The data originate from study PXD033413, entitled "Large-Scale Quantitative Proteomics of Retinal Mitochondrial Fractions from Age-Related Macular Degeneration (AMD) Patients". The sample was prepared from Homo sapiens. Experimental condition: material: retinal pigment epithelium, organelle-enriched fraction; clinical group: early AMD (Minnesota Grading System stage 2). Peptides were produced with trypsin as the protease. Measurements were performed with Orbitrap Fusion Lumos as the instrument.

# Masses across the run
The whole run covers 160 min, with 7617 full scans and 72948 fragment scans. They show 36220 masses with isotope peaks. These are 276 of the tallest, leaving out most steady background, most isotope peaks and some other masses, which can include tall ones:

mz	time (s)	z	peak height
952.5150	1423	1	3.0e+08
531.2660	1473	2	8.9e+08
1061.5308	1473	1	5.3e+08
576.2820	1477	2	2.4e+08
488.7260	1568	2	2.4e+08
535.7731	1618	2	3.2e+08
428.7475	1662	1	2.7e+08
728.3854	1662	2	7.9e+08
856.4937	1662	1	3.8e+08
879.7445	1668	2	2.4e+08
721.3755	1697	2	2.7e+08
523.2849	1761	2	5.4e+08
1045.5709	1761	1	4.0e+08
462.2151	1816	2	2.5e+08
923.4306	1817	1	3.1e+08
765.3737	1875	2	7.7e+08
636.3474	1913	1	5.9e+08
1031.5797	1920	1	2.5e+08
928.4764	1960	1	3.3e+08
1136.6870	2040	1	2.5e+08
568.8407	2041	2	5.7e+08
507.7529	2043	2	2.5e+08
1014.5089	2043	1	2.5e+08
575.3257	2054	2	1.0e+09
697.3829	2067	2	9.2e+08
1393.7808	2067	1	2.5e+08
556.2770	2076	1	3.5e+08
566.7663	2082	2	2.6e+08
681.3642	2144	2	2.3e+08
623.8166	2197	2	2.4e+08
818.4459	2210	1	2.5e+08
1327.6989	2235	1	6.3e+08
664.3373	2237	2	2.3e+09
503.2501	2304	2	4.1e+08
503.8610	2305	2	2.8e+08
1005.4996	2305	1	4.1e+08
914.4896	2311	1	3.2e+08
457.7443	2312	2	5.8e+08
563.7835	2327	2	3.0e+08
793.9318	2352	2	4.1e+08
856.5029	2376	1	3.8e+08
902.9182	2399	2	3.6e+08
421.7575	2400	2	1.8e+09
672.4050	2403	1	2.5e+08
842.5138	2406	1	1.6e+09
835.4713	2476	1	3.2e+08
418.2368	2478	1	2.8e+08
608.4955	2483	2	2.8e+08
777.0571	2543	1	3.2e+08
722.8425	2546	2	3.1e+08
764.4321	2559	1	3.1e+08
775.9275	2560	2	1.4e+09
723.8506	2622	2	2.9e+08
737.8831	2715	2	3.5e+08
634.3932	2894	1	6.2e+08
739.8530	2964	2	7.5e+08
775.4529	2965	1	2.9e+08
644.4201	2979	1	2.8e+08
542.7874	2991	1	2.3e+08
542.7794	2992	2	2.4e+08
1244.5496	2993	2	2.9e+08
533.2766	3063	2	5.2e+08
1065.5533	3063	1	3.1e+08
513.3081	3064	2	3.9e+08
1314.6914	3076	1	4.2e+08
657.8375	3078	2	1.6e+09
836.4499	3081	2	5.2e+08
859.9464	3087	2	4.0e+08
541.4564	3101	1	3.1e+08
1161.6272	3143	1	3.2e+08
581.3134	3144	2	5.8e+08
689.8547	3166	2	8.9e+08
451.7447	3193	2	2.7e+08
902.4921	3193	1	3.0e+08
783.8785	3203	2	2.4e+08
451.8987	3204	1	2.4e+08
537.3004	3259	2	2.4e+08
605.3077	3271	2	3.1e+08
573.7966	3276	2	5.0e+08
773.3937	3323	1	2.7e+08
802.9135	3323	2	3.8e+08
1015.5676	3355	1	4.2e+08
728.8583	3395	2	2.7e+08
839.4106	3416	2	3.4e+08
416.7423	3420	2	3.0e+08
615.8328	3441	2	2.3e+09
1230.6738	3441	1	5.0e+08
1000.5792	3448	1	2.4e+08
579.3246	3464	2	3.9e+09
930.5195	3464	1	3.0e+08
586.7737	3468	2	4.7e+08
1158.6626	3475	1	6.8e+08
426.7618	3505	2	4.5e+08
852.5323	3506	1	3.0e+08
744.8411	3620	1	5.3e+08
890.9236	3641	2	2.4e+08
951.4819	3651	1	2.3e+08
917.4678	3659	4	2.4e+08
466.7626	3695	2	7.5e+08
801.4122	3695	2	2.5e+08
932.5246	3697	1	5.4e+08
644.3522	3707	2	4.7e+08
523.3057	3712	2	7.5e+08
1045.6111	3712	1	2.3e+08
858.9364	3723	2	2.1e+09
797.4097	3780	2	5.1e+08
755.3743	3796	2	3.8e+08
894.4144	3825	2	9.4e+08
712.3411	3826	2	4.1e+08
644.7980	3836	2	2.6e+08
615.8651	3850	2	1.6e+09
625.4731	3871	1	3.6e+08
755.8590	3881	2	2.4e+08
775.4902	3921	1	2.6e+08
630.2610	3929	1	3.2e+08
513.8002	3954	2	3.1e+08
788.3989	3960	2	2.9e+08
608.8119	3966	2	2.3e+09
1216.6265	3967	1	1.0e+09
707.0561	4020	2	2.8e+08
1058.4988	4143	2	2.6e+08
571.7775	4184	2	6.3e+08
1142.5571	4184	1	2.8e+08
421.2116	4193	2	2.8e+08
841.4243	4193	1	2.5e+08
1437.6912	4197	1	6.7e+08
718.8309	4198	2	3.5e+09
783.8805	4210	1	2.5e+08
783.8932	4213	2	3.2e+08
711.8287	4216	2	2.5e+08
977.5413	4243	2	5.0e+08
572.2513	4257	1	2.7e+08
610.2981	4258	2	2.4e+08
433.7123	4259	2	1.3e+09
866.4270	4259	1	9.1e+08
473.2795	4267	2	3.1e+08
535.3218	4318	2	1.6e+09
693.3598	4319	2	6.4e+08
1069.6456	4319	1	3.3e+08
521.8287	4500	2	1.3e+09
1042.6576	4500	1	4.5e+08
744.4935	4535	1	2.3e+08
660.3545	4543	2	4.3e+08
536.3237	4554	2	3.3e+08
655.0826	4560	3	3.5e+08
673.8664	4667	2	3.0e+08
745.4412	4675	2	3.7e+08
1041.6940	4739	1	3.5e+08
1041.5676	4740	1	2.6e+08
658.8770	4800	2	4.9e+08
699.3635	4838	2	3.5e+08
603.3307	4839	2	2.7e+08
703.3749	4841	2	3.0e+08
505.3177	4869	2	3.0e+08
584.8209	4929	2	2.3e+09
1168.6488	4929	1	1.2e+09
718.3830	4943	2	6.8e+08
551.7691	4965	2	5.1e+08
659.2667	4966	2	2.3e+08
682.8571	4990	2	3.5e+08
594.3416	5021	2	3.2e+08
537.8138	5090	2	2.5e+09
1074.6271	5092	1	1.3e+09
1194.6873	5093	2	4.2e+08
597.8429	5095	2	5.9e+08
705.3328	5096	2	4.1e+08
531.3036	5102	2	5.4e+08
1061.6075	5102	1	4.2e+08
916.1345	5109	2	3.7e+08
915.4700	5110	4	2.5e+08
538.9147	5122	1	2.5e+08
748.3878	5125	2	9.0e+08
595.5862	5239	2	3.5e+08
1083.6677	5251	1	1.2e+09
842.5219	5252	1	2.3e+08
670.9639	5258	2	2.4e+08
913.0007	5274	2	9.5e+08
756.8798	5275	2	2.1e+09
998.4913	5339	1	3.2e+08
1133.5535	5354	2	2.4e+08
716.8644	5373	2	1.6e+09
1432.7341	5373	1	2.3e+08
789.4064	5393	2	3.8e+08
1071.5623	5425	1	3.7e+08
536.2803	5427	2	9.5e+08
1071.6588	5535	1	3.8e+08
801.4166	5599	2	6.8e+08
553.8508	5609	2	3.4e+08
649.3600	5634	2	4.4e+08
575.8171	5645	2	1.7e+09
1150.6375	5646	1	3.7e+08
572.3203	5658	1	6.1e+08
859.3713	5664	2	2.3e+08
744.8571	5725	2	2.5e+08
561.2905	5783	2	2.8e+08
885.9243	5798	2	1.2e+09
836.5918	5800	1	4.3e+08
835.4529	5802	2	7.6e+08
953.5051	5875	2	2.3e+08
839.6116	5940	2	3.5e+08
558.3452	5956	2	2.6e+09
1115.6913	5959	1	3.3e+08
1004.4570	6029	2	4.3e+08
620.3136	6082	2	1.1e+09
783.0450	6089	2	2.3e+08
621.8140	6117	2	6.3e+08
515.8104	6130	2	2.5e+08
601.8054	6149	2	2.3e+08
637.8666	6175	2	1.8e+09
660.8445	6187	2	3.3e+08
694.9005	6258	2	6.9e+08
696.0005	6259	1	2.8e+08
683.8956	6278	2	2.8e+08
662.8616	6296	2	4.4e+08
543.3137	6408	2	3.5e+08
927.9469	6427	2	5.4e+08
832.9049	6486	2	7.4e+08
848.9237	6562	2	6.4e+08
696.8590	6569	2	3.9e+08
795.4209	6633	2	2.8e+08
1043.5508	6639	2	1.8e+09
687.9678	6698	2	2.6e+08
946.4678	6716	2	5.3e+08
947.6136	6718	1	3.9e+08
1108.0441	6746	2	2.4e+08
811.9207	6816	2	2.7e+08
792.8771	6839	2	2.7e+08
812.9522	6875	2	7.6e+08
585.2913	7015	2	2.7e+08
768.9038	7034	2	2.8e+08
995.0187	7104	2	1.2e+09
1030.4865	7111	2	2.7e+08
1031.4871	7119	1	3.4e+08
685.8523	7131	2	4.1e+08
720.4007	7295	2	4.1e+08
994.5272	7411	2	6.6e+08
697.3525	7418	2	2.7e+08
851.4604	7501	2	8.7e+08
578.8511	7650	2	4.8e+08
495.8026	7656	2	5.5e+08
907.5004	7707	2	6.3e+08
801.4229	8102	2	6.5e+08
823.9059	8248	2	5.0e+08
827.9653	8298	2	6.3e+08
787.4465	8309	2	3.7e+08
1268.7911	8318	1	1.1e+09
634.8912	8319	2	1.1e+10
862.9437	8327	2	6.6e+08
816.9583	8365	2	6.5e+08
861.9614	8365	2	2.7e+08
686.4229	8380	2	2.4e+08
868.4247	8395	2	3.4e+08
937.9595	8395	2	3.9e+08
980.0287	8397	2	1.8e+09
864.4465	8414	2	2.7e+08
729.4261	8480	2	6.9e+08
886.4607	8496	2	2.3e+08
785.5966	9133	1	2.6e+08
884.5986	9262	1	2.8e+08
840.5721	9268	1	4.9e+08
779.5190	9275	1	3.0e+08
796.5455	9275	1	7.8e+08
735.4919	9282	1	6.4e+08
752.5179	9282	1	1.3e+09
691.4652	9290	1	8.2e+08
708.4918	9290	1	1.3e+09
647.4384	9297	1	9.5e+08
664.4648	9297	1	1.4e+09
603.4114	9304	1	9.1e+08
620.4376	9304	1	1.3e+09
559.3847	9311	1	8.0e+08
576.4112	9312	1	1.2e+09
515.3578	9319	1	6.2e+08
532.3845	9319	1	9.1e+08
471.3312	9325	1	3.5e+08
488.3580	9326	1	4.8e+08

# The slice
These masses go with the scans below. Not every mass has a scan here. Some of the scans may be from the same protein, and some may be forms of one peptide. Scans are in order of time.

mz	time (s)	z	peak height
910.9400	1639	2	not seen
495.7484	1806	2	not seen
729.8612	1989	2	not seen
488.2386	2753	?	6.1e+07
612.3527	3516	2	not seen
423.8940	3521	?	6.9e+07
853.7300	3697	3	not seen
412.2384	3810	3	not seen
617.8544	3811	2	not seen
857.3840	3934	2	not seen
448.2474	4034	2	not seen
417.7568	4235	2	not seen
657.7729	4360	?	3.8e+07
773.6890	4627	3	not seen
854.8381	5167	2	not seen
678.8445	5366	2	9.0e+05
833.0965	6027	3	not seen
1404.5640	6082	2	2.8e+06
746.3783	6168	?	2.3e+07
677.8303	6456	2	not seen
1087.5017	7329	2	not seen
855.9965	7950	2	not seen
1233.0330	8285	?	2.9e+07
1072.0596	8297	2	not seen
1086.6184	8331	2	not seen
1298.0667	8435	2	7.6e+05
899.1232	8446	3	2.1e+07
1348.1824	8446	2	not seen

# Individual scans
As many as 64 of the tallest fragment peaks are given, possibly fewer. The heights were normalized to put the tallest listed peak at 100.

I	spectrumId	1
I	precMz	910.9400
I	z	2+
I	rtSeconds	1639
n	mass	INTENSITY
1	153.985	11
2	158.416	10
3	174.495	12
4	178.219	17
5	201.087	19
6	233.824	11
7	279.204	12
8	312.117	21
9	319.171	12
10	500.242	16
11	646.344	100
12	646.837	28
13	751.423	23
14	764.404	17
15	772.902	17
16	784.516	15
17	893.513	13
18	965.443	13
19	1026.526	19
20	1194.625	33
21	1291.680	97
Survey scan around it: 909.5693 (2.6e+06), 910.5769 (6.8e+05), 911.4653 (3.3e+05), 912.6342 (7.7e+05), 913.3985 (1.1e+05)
Possible identities:
#1 EAEEAPPASSTPHVVGSR | 0.90
Annotated peaks:
201.087,b2
312.117,b3-H2O
319.171,y3
646.344,y13++
751.423,y7
1026.526,y10
1194.625,y12
1291.680,y13

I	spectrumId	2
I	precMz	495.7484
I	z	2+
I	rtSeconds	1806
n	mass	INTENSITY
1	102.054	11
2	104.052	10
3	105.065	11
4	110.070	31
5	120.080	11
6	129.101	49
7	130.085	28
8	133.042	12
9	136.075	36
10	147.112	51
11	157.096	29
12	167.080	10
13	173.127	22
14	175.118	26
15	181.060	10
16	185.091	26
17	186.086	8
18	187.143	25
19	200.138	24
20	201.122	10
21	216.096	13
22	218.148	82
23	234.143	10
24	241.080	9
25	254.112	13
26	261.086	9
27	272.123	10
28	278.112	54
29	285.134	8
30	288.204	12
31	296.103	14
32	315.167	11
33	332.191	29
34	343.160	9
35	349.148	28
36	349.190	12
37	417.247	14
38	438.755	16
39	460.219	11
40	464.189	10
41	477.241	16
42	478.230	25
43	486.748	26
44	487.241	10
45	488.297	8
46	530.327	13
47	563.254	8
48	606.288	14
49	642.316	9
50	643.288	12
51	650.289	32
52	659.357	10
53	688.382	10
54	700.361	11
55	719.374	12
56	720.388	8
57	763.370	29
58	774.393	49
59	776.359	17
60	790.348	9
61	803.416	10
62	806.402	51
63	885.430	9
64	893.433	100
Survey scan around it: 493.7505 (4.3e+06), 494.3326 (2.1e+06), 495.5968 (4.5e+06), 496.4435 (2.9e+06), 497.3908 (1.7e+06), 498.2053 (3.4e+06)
Possible identities:
#1 PSSLEQMAK | 0.99
Annotated peaks:
102.054,imm(E)
104.052,imm(M)
129.101,y1-H2O
130.085,y1-NH3
147.112,y1
157.096,a2
167.080,b2-H2O
185.091,b2
200.138,y2-H2O
201.122,y2-NH3
218.148,y2
254.112,b3-H2O
272.123,b3
349.190,y3
460.219,y4-NH3
477.241,y4
606.288,y5
719.374,y6
806.402,y7
893.433,y8

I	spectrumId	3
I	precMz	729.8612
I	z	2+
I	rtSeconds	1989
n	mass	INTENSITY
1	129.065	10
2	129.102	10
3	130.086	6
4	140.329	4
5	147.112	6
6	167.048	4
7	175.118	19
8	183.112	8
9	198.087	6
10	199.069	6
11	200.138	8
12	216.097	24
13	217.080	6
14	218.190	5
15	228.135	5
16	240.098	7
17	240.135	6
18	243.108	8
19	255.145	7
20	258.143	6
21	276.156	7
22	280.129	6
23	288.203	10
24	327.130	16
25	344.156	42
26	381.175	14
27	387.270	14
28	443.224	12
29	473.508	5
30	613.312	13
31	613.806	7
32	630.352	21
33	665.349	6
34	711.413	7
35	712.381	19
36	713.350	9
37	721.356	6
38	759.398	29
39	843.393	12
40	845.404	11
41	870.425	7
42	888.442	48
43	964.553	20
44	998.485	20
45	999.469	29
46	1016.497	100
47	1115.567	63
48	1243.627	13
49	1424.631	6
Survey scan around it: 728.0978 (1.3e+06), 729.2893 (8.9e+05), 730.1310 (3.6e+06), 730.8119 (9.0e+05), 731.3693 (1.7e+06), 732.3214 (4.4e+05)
Possible identities:
#1 TNQVQEENEVLR | 0.99
Annotated peaks:
175.118,y1
198.087,b2-H2O
199.069,b2-NH3
200.138,int QV-CO
216.097,b2
228.135,int QV
243.108,int NQ
288.203,y2
327.130,b3-NH3
344.156,b3
387.270,y3
443.224,b4
613.312,y10-H2O++
613.806,y10-NH3++
630.352,y5
759.398,y6
870.425,y7-H2O
888.442,y7
998.485,y8-H2O
999.469,y8-NH3
1016.497,y8
1115.567,y9
1243.627,y10

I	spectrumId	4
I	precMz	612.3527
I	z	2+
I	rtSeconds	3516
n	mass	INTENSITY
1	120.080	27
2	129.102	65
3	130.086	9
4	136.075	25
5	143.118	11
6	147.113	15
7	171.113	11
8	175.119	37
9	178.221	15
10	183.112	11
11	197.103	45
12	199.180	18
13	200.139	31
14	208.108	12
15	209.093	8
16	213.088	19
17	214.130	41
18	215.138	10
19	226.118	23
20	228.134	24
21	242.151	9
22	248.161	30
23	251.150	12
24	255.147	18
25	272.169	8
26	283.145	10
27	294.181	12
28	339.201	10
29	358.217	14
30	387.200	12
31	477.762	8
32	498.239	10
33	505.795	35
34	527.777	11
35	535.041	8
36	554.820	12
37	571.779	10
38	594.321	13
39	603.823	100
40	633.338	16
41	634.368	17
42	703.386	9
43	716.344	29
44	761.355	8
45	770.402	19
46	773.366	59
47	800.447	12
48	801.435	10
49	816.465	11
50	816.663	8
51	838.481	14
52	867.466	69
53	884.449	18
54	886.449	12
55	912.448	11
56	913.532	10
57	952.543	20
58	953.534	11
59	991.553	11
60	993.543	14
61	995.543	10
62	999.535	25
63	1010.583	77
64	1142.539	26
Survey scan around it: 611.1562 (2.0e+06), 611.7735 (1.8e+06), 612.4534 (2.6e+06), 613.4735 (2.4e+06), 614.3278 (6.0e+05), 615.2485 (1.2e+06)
Possible identities:
#1 GRPPLGFLNPR | 0.99
Annotated peaks:
120.080,imm(F)
175.119,y1
197.103,b2-NH3
214.130,b2
255.147,y2-NH3
272.169,y2
505.795,y9++
703.386,y6
816.465,y7
838.481,b8
913.532,y8
952.543,b9
993.543,y9-NH3
1010.583,y9

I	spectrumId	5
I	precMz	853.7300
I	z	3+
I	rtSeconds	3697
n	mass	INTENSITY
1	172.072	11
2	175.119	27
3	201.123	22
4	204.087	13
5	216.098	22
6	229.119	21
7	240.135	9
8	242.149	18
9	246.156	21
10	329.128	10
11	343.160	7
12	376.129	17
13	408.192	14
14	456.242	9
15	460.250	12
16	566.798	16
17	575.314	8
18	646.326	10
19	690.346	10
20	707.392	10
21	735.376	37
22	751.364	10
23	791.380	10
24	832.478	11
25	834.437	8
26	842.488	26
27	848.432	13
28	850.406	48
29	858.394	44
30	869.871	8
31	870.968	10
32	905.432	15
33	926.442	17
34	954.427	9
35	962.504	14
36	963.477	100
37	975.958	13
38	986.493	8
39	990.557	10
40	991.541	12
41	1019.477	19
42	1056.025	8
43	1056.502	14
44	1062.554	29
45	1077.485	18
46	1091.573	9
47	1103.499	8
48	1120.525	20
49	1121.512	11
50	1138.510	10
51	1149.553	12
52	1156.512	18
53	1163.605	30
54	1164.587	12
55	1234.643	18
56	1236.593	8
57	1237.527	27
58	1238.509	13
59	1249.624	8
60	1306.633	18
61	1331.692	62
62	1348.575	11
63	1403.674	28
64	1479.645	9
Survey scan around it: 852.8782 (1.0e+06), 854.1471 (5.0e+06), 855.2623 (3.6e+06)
Possible identities:
#1 EKPGPEMANMAPSVTNNTDLTDAR | 0.90
Annotated peaks:
175.119,y1
240.135,b2-H2O
246.156,y2
575.314,y5
690.346,y6
791.380,y7
905.432,y8
926.442,a9
954.427,b9
1019.477,y9
1103.499,y10-NH3
1120.525,y10
1138.510,b11-H2O
1156.512,b11
1306.633,y12
1403.674,y13

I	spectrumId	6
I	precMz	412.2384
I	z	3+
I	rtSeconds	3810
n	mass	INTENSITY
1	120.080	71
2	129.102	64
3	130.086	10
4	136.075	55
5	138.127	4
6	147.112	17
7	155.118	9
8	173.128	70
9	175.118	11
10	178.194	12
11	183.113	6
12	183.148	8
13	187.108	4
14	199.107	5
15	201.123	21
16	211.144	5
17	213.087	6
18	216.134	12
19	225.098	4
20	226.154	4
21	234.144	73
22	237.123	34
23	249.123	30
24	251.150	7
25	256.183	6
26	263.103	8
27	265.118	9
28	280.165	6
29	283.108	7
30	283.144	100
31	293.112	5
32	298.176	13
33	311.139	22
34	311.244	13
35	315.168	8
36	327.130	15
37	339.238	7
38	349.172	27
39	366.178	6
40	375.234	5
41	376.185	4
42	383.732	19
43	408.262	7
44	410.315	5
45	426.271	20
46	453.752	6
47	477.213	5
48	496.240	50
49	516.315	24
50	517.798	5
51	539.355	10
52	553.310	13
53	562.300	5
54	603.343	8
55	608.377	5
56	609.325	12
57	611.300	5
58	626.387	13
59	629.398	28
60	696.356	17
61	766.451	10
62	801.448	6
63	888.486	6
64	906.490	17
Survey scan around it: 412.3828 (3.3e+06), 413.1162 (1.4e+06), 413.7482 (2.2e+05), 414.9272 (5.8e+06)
Possible identities:
#1 TVKPLSLFDSK | 0.99
Annotated peaks:
120.080,imm(F)
129.102,y1-H2O
130.086,y1-NH3
147.112,y1
173.128,a2
183.113,b2-H2O
183.148,int PL-CO
201.123,b2
211.144,int PL
216.134,y2-H2O
226.154,int KP
234.144,y2
263.103,int FD
280.165,int PLS-H2O
298.176,int PLS
339.238,int KPL
349.172,y3
376.185,int LFD
408.262,b4-H2O
426.271,b4
453.752,y8++
496.240,y4
517.798,y9++
539.355,b5
608.377,b6-H2O
609.325,y5
626.387,b6
696.356,y6
888.486,y8-H2O
906.490,y8

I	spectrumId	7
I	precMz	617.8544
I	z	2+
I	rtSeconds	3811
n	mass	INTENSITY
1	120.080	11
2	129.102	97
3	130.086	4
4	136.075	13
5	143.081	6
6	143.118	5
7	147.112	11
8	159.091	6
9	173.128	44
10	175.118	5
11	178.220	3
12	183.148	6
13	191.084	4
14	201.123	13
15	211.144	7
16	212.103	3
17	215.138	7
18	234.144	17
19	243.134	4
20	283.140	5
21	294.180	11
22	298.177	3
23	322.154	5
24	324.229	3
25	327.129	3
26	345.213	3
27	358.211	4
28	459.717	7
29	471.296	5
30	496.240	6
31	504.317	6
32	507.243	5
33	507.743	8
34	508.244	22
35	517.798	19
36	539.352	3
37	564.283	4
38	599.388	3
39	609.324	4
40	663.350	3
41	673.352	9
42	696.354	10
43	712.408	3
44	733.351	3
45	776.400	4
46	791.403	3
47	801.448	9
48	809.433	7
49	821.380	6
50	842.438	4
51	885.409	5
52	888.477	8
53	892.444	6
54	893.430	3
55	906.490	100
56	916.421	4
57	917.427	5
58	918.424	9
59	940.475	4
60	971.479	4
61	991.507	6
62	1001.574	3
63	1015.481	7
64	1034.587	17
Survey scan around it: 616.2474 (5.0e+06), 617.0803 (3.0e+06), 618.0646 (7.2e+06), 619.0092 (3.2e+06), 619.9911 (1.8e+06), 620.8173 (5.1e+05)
Same neutral mass as scan 6, at another charge and at about the same time. Recurring here: scan 6's b5, y1, y2, y4, y5, y6, y8 and y9++.
Possible identities:
#1 TVKPLSLFDSK | 0.99
Annotated peaks:
120.080,imm(F)
129.102,y1-H2O
130.086,y1-NH3
147.112,y1
173.128,a2
183.148,int PL-CO
201.123,b2
211.144,int PL
234.144,y2
298.177,int PLS
496.240,y4
517.798,y9++
539.352,b5
609.324,y5
673.352,int PLSLFD
696.354,y6
809.433,y7
888.477,y8-H2O
906.490,y8
1001.574,b9
1034.587,y9

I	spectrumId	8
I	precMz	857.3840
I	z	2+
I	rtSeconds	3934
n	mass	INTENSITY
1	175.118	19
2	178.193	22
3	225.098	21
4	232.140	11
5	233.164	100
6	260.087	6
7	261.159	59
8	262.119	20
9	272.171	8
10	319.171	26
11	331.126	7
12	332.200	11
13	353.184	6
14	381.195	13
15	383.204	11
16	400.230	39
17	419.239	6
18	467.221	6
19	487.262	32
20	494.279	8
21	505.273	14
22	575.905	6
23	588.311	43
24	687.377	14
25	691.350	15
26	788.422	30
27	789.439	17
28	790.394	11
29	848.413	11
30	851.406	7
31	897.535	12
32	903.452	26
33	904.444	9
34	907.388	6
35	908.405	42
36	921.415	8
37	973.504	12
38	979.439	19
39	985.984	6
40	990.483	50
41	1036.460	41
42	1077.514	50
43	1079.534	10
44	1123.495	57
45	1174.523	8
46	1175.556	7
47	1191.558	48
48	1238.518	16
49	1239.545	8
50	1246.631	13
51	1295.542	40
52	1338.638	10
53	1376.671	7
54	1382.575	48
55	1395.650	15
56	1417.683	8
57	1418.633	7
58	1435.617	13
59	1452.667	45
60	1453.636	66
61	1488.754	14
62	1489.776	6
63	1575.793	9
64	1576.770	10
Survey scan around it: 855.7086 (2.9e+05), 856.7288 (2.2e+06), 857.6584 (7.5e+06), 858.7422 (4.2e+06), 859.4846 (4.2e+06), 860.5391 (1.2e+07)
Possible identities:
#1 LFASGDSGAGC(cam)WSVSGR | 0.99
Annotated peaks:
175.118,y1
232.140,y2
233.164,a2
260.087,int SGD
261.159,b2
319.171,y3
331.126,int ASGD
332.200,b3
400.230,y4-H2O
487.262,y5-H2O
505.273,y5
691.350,y6
908.405,y8
979.439,y9
1036.460,y10
1123.495,y11
1238.518,y12
1295.542,y13
1382.575,y14

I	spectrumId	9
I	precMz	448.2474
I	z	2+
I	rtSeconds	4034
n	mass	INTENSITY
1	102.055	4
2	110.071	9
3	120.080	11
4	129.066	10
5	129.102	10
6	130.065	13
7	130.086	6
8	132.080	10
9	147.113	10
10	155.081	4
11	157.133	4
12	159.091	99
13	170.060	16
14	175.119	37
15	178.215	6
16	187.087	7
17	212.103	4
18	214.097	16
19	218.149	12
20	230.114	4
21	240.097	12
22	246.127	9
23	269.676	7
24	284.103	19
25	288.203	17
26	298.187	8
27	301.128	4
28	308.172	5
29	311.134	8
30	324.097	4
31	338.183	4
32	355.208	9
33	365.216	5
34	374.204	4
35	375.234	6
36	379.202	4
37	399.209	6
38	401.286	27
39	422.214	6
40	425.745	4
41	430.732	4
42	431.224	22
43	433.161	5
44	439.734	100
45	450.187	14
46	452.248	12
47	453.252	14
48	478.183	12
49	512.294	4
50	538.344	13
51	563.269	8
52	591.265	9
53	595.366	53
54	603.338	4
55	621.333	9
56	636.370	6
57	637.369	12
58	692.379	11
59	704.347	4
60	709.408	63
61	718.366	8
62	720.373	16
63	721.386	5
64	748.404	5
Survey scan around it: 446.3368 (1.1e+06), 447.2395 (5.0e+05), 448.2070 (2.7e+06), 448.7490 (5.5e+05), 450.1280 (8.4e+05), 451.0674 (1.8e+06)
Possible identities:
#1 LHGNWIR | 0.85
Annotated peaks:
110.071,imm(H)
159.091,imm(W)
175.119,y1
288.203,y2
308.172,b3
422.214,b4
439.734,parent-NH3++
591.265,b5-NH3
704.347,b6-NH3

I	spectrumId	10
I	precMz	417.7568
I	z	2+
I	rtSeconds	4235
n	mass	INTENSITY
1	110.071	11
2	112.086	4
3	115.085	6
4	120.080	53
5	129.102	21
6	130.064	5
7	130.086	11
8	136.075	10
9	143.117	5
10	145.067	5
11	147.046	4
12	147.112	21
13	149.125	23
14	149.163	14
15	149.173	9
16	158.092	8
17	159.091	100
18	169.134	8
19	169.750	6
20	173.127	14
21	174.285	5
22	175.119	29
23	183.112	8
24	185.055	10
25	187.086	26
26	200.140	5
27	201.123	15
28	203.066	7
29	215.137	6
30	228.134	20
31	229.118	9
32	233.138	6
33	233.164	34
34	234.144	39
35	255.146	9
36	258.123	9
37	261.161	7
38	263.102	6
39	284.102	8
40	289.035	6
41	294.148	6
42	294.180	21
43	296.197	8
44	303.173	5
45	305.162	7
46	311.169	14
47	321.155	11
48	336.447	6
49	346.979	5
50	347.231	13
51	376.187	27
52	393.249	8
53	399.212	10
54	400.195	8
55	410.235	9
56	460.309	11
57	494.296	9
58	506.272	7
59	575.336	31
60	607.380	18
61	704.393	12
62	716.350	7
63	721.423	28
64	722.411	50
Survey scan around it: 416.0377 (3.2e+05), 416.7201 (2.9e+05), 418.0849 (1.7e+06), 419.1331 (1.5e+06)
Possible identities:
#1 INLTVFK | 0.99
Annotated peaks:
120.080,imm(F)
129.102,y1-H2O
130.086,y1-NH3
147.112,y1
200.140,a2
228.134,b2
294.180,y2
393.249,y3
494.296,y4
607.380,y5
704.393,y6-NH3
721.423,y6

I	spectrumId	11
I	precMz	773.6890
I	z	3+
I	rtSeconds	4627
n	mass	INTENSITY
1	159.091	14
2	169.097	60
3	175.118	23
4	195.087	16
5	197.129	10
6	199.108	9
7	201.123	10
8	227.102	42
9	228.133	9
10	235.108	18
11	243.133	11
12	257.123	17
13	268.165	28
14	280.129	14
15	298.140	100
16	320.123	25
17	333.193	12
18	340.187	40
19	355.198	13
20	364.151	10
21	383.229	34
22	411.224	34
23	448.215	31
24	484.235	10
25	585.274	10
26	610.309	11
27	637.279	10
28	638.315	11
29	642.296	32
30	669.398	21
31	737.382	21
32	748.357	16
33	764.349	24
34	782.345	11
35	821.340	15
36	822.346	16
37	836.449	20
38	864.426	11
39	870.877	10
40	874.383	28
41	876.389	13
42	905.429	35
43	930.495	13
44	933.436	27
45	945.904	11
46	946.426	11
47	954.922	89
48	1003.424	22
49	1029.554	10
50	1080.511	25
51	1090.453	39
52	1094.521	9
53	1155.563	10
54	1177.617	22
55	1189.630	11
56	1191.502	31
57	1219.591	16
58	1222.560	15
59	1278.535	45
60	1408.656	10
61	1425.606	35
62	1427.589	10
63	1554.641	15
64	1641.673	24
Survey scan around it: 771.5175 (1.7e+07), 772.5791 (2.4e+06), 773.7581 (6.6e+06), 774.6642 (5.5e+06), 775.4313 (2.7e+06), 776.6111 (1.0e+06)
Possible identities:
#1 APELPAVSEFSTSETMGHSADR | 0.99
Annotated peaks:
169.097,b2
175.118,y1
195.087,int GH
199.108,int PE-CO
227.102,int PE
235.108,int FS
243.133,int EL
268.165,int PAV
280.129,b3-H2O
298.140,b3
340.187,int PEL
355.198,int PAVS
364.151,int SEF
383.229,a4
411.224,b4
448.215,y4
484.235,int PAVSE
585.274,y5
642.296,y6
821.340,y15++
870.877,y16++
874.383,y8
954.922,y18++
1003.424,y9
1090.453,y10
1191.502,y11
1278.535,y12
1425.606,y13
1554.641,y14
1641.673,y15

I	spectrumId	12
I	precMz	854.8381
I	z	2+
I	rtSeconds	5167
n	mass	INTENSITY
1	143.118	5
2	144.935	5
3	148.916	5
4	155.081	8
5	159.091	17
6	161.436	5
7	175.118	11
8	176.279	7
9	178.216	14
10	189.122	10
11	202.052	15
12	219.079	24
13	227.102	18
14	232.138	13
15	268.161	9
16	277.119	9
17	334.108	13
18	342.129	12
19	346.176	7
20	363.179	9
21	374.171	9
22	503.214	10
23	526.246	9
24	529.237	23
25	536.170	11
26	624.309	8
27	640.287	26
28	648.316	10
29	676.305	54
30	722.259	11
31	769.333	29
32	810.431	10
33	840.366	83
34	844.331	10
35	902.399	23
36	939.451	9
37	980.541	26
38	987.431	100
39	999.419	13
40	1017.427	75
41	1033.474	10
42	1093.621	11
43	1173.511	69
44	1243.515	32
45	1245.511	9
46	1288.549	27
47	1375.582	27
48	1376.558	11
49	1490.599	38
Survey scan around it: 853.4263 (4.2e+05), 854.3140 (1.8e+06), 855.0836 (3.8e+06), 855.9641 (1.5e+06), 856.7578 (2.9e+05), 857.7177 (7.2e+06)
Possible identities:
#1 AM(ox)DSDWFAENYMGR | 0.99
Annotated peaks:
155.081,b2-CH4SO
159.091,imm(W)
175.118,y1
219.079,b2
232.138,y2
334.108,b3
363.179,y3
526.246,y4
536.170,b5
640.287,y5
722.259,b6
769.333,y6
840.366,y7
987.431,y8
1173.511,y9
1288.549,y10
1375.582,y11
1490.599,y12

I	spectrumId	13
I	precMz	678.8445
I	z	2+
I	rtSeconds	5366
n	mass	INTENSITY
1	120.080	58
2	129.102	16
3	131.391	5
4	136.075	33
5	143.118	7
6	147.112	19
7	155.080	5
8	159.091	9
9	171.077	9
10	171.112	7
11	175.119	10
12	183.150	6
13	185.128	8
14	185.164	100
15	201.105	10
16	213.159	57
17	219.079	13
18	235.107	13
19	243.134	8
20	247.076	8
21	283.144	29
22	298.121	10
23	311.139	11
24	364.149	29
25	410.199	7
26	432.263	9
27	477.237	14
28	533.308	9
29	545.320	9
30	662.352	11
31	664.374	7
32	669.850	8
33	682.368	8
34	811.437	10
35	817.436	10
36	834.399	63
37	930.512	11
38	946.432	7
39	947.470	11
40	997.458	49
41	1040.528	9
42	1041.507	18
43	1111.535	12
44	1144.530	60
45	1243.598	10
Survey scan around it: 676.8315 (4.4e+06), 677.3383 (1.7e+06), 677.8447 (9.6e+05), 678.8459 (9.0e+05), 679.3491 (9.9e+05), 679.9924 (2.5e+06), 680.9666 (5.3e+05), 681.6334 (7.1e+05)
Possible identities:
#1 IVFYGDETWVK | 0.99
Annotated peaks:
120.080,imm(F)
129.102,y1-H2O
136.075,imm(Y)
147.112,y1
159.091,imm(W)
185.164,a2
213.159,b2
283.144,int FY-CO
311.139,int FY
432.263,y3
533.308,y4
662.352,y5
834.399,y7
997.458,y8
1144.530,y9
1243.598,y10

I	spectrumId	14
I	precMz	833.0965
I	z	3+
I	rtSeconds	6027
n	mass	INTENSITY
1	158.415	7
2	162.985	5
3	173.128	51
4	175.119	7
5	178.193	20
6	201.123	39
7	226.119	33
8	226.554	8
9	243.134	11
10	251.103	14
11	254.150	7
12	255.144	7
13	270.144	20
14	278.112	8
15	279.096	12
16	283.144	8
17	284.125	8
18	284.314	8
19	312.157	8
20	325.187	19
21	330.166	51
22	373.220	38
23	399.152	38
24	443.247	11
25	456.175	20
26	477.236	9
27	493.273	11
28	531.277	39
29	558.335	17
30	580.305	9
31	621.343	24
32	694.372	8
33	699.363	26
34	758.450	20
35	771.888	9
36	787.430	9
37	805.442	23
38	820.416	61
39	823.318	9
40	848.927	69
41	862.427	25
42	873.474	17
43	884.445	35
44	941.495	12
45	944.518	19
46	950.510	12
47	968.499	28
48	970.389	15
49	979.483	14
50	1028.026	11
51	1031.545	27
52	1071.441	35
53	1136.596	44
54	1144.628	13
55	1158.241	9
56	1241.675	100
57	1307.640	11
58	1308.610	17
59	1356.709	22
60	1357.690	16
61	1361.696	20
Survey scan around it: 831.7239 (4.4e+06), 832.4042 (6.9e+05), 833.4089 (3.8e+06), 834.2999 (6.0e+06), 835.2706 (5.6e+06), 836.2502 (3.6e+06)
Possible identities:
#1 SLELSSLAGPGEDPLSADSLGKPTR | 0.99
Annotated peaks:
173.128,a2
175.119,y1
201.123,b2
226.119,int AGP
243.134,int LE
284.125,int PGE
312.157,b3-H2O
330.166,b3
373.220,y3
399.152,int PGED
443.247,b4
558.335,y5
621.343,y12++
758.450,y7
771.888,y15++
820.416,y16++
848.927,y17++
873.474,y8
884.445,y18++
944.518,y9
1028.026,y21++
1031.545,y10
1144.628,y11
1241.675,y12
1356.709,y13

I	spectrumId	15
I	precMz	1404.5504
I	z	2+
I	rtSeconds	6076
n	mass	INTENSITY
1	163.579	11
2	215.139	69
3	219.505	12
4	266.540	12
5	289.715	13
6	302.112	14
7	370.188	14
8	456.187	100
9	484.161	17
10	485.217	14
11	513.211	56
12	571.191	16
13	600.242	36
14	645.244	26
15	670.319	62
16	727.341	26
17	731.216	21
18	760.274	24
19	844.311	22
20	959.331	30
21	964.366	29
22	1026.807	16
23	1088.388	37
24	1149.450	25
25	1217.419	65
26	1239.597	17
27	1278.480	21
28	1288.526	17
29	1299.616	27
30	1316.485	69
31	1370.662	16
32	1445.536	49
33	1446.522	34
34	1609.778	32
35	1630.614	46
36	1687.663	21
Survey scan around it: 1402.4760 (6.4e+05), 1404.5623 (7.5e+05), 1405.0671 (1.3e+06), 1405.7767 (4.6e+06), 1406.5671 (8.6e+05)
Possible identities:
#1 GC(cam)HESC(cam)LDEEVEGQGFC(cam)SGPGWDPV | 0.99
Annotated peaks:
215.139,y2
302.112,int WD
456.187,int PGWD
484.161,b4
571.191,b5
670.319,y6
727.341,y7
731.216,b6
844.311,b7
959.331,b8
1088.388,b9
1217.419,b10
1288.526,y12-H2O
1316.485,b11
1445.536,b12
1630.614,b14

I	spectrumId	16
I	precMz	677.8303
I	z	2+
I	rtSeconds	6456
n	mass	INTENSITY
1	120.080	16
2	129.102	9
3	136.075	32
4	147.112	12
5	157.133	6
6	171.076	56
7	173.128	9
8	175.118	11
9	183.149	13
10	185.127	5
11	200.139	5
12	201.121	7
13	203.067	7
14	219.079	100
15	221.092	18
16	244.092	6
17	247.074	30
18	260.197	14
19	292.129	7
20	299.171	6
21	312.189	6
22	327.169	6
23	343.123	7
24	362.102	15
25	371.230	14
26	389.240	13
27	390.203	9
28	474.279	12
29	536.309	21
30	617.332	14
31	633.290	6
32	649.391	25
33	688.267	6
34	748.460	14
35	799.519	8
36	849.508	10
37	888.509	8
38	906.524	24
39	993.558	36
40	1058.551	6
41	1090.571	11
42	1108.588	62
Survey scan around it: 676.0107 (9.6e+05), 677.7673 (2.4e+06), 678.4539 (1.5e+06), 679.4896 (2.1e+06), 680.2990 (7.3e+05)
Possible identities:
#1 DMDSGTVLFEIK | 0.99
Annotated peaks:
120.080,imm(F)
129.102,y1-H2O
147.112,y1
173.128,int TV-CO
201.121,int TV
203.067,int DS
219.079,a2
247.074,b2
260.197,y2
362.102,b3
371.230,y3-H2O
389.240,y3
390.203,int LFE
536.309,y4
649.391,y5
688.267,b7-H2O
748.460,y6
849.508,y7
888.509,y8-H2O
906.524,y8
993.558,y9
1090.571,y10-H2O
1108.588,y10

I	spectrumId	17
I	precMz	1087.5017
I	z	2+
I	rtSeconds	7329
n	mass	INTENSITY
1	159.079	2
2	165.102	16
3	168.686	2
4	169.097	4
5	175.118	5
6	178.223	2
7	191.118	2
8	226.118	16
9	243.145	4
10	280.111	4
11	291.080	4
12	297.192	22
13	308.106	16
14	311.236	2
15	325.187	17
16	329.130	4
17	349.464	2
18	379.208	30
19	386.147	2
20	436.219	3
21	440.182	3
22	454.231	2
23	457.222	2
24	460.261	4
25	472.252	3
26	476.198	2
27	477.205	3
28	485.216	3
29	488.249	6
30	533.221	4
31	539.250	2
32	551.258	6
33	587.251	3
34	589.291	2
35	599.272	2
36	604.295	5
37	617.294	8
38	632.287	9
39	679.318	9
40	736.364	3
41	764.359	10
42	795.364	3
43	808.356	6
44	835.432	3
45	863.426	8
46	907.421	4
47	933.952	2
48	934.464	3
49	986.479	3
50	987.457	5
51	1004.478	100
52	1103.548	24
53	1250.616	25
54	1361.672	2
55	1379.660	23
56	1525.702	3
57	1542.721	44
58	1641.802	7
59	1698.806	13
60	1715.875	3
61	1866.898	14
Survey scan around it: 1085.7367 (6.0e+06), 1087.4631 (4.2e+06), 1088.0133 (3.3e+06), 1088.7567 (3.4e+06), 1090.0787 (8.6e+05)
Possible identities:
#1 FC(cam)PAGVYEFVPVEQGDGFR | 0.99
Annotated peaks:
169.097,int PA
175.118,y1
226.118,int PAG
280.111,a2
308.106,b2
325.187,int PAGV
329.130,int C(cam)PA
379.208,y3
386.147,int C(cam)PAG
440.182,int YEF
454.231,int PVEQ
476.198,b4
477.205,y4-NH3
488.249,int PAGVY
533.221,b5
539.250,int VYEF
551.258,y5
604.295,a6
617.294,y11-NH3++
632.287,b6
679.318,y6
808.356,y7
907.421,y8
933.952,y17++
986.479,y9-H2O
987.457,y9-NH3
1004.478,y9
1103.548,y10
1250.616,y11
1379.660,y12
1525.702,y13-NH3
1542.721,y13
1641.802,y14
1698.806,y15
1866.898,y17

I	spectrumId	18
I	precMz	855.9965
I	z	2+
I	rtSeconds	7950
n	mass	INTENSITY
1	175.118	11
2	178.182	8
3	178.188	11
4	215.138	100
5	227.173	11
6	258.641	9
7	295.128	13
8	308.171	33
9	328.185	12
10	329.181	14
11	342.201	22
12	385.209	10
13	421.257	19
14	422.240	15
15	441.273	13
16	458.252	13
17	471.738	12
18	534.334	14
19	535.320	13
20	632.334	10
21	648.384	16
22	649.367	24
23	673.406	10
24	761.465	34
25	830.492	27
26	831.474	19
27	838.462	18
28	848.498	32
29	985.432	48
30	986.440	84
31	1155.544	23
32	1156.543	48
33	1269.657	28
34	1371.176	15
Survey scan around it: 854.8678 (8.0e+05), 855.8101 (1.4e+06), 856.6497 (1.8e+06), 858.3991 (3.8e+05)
Possible identities:
#1 VAHILNISPPLNLNPV | 0.99
Annotated peaks:
215.138,y2
308.171,b3
329.181,y3
421.257,b4
422.240,int PPLN
534.334,b5
535.320,int PPLNL
648.384,b6
649.367,int PPLNLN
761.465,b7
830.492,b8-H2O
831.474,b8-NH3
848.498,b8

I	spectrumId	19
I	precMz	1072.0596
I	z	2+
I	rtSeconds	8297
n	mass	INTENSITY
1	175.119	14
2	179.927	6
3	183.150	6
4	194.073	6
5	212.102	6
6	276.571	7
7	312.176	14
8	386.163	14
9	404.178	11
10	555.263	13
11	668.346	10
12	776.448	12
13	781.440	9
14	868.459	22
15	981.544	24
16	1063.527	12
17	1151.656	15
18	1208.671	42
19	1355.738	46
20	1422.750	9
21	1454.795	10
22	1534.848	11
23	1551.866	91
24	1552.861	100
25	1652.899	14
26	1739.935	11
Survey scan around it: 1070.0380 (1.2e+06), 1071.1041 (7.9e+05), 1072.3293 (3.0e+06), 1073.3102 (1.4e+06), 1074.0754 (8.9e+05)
Possible identities:
#1 SGTSASTPVFGGILSLINEHR | 0.99
Annotated peaks:
175.119,y1
312.176,y2
386.163,b5-H2O
404.178,b5
555.263,y4
668.346,y5
781.440,y6
868.459,y7
981.544,y8
1063.527,parent-NH3++
1151.656,y10
1208.671,y11
1355.738,y12
1454.795,y13
1534.848,y14-NH3
1551.866,y14
1552.861,y14 iso1
1652.899,y15
1739.935,y16

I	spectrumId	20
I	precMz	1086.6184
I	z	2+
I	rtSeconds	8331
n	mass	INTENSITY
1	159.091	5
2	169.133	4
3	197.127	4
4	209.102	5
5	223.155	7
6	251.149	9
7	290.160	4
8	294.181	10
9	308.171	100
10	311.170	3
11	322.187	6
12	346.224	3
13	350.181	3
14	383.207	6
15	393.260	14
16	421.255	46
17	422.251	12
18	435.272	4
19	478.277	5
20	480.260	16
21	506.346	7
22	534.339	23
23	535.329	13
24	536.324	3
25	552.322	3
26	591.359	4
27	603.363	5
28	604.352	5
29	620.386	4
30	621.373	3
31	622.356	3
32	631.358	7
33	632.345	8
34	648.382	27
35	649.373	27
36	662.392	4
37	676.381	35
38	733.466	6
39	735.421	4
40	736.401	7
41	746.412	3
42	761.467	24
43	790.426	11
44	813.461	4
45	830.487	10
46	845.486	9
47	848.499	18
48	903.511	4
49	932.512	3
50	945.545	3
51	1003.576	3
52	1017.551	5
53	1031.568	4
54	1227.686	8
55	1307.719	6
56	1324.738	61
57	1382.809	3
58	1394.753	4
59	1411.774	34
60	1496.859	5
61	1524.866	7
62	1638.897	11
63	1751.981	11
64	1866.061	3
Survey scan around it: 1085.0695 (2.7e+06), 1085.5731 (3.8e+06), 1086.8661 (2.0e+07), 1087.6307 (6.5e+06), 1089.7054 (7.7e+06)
Against scan 18, the neutral mass is about 461.24 Da heavier. Recurring here: scan 18's b3, b4, b5, b6, b7 and b8. Shifted by that mass: scan 18's y2 to 676.381 (y5 here), y3 to 790.426 (y6 here).
Possible identities:
#1 VAHILNISPPLNLNPVWFK | 0.99
Annotated peaks:
159.091,imm(W)
169.133,int PV-CO
197.127,int PV
209.102,int AH
223.155,int HI-CO
251.149,int HI
290.160,b3-H2O
294.181,y2
308.171,b3
311.170,int NPV
322.187,int AHI
383.207,int PVW
393.260,a4
421.255,b4
435.272,int AHIL
478.277,int HILN
480.260,y3
506.346,a5
534.339,b5
620.386,a6
631.358,b6-NH3
648.382,b6
676.381,y5
733.466,a7
761.467,b7
790.426,y6
830.487,b8-H2O
848.499,b8
903.511,y7
945.545,b9
1017.551,y8
1227.686,y10
1307.719,y11-NH3
1324.738,y11
1382.809,b13
1394.753,y12-NH3
1411.774,y12
1496.859,b14
1524.866,y13
1638.897,y14
1751.981,y15

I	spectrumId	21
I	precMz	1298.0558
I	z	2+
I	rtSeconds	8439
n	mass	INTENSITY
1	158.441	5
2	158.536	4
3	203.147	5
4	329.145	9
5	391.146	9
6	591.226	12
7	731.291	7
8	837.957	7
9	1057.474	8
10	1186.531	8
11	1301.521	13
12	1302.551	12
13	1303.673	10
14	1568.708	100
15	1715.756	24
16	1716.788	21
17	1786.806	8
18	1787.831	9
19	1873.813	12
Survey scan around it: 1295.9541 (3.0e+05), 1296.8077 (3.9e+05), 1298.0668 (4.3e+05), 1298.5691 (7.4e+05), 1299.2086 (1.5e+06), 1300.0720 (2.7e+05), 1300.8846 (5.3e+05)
Possible identities:
#1 MMQEAMSAFPGIDEAMSYAEVMR | 0.90
Annotated peaks:
329.145,int QEA
391.146,b3
591.226,b5
1057.474,y9
1186.531,y10
1568.708,y14
1715.756,y15
1786.806,y16
1873.813,y17

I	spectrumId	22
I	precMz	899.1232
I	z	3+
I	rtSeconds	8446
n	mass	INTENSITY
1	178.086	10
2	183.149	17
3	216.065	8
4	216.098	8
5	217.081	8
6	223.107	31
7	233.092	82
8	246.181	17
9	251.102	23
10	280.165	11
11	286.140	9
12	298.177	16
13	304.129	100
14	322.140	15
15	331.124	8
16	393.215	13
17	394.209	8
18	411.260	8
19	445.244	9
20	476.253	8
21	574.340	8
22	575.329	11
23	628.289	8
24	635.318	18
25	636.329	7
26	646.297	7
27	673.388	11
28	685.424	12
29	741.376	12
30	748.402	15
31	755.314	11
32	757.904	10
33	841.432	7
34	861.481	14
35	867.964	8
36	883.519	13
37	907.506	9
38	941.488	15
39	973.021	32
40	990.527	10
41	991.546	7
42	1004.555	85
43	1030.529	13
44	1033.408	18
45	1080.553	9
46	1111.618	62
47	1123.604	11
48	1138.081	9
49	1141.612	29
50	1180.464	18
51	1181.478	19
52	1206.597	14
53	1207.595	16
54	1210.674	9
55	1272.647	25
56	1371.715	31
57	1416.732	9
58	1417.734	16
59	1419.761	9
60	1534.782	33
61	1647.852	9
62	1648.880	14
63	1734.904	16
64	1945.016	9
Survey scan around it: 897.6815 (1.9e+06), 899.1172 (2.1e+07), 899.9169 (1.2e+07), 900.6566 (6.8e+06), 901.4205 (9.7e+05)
Possible identities:
#1 YSAVDTNPLSLYVMHPFWNTIVK | 0.99
Annotated peaks:
216.098,int TN
217.081,int DT
223.107,a2
233.092,b2-H2O
246.181,y2
251.102,b2
280.165,int PLS-H2O
286.140,int AVD
298.177,int PLS
304.129,b3-H2O
322.140,b3
331.124,int DTN
411.260,int PLSL
445.244,y7-H2O++
646.297,int PFWNT
673.388,int PLSLYV
867.964,y14++
907.506,y7
973.021,y16++
1004.555,y8
1080.553,y18++
1123.604,y9-H2O
1138.081,y19++
1141.612,y9
1272.647,y10
1371.715,y11
1534.782,y12
1647.852,y13
1734.904,y14
1945.016,y16
Another precursor seems to contribute: GISAFLVPMPTPGLTLGK, 2+, precursor 900.01. Ions: b5 476.253, y7 685.424, y9 883.519, y11 1111.618

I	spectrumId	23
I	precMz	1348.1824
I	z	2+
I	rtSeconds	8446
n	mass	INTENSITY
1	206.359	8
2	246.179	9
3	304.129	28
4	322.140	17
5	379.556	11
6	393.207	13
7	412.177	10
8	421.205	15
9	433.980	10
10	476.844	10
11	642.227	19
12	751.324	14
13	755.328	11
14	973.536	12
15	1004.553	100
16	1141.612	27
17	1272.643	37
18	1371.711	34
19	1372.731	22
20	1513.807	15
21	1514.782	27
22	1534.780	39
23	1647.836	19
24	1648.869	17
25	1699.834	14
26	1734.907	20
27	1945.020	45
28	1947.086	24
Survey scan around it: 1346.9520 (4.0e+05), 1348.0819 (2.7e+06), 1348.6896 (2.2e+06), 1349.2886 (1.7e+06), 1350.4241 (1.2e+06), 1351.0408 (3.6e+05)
The same neutral mass as scan 22, at another charge and at about the same time. Recurring here: that scan's y2, y8, y9, y10, y11, y12, y14 and y16.
Possible identities:
#1 YSAVDTNPLSLYVMHPFWNTIVK | 0.90
Annotated peaks:
246.179,y2
304.129,b3-H2O
322.140,b3
421.205,b4
751.324,b7
1004.553,y8
1141.612,y9
1272.643,y10
1371.711,y11
1534.780,y12
1734.907,y14
1945.020,y16

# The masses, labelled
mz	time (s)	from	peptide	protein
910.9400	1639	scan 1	EAEEAPPASSTPHVVGSR	ABCB8
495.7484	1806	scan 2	PSSLEQMAK	HADHB
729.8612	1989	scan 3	TNQVQEENEVLR	WDR91
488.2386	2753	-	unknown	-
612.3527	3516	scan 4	GRPPLGFLNPR	TPP1
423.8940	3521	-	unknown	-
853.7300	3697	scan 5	EKPGPEMANMAPSVTNNTDLTDAR	GOLGA1
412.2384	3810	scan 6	TVKPLSLFDSK	RAB3GAP2
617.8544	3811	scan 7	TVKPLSLFDSK	RAB3GAP2
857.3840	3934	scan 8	LFASGDSGAGC(cam)WSVSGR	TPP1
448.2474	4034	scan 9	LHGNWIR	PIGG
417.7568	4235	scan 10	INLTVFK	ZC3H7A
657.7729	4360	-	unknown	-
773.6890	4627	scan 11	APELPAVSEFSTSETMGHSADR	HADHB
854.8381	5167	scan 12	AM(ox)DSDWFAENYMGR	HADHB
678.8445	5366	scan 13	IVFYGDETWVK	PIGG
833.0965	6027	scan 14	SLELSSLAGPGEDPLSADSLGKPTR	MTMR3
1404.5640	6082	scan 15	GC(cam)HESC(cam)LDEEVEGQGFC(cam)SGPGWDPV	TPP1
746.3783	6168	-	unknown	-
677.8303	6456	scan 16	DMDSGTVLFEIK	UNC119
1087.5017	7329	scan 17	FC(cam)PAGVYEFVPVEQGDGFR	ETFDH
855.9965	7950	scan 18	VAHILNISPPLNLNPV	HSDL2
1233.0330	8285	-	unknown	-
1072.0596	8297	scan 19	SGTSASTPVFGGILSLINEHR	TPP1
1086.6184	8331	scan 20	VAHILNISPPLNLNPVWFK	HSDL2
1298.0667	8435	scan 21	MMQEAMSAFPGIDEAMSYAEVMR	GET3
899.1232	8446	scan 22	YSAVDTNPLSLYVMHPFWNTIVK	SELENOI
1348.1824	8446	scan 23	YSAVDTNPLSLYVMHPFWNTIVK	SELENOI

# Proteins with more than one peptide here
- Scans 2, 11 and 12: 3 peptides of Trifunctional enzyme subunit beta, mitochondrial (HADHB, P55084). These scans cover residues 208-229, 283-291 and 392-405 of its 474 residues.
- Scans 4, 8, 15 and 19: 4 peptides of Tripeptidyl-peptidase 1 (TPP1, O14773). These scans cover residues 355-371, 472-492, 496-506 and 521-545 of its 563 residues.
- Scans 9 and 13: 2 peptides of GPI ethanolamine phosphate transferase 2, catalytic subunit (PIGG, Q5H8A4). These scans cover residues 158-168 and 384-390 of its 983 residues.
- Scans 18 and 20: 2 peptides of Hydroxysteroid dehydrogenase-like protein 2 (HSDL2, Q6YN16). These scans cover residues 145-163 of its 418 residues.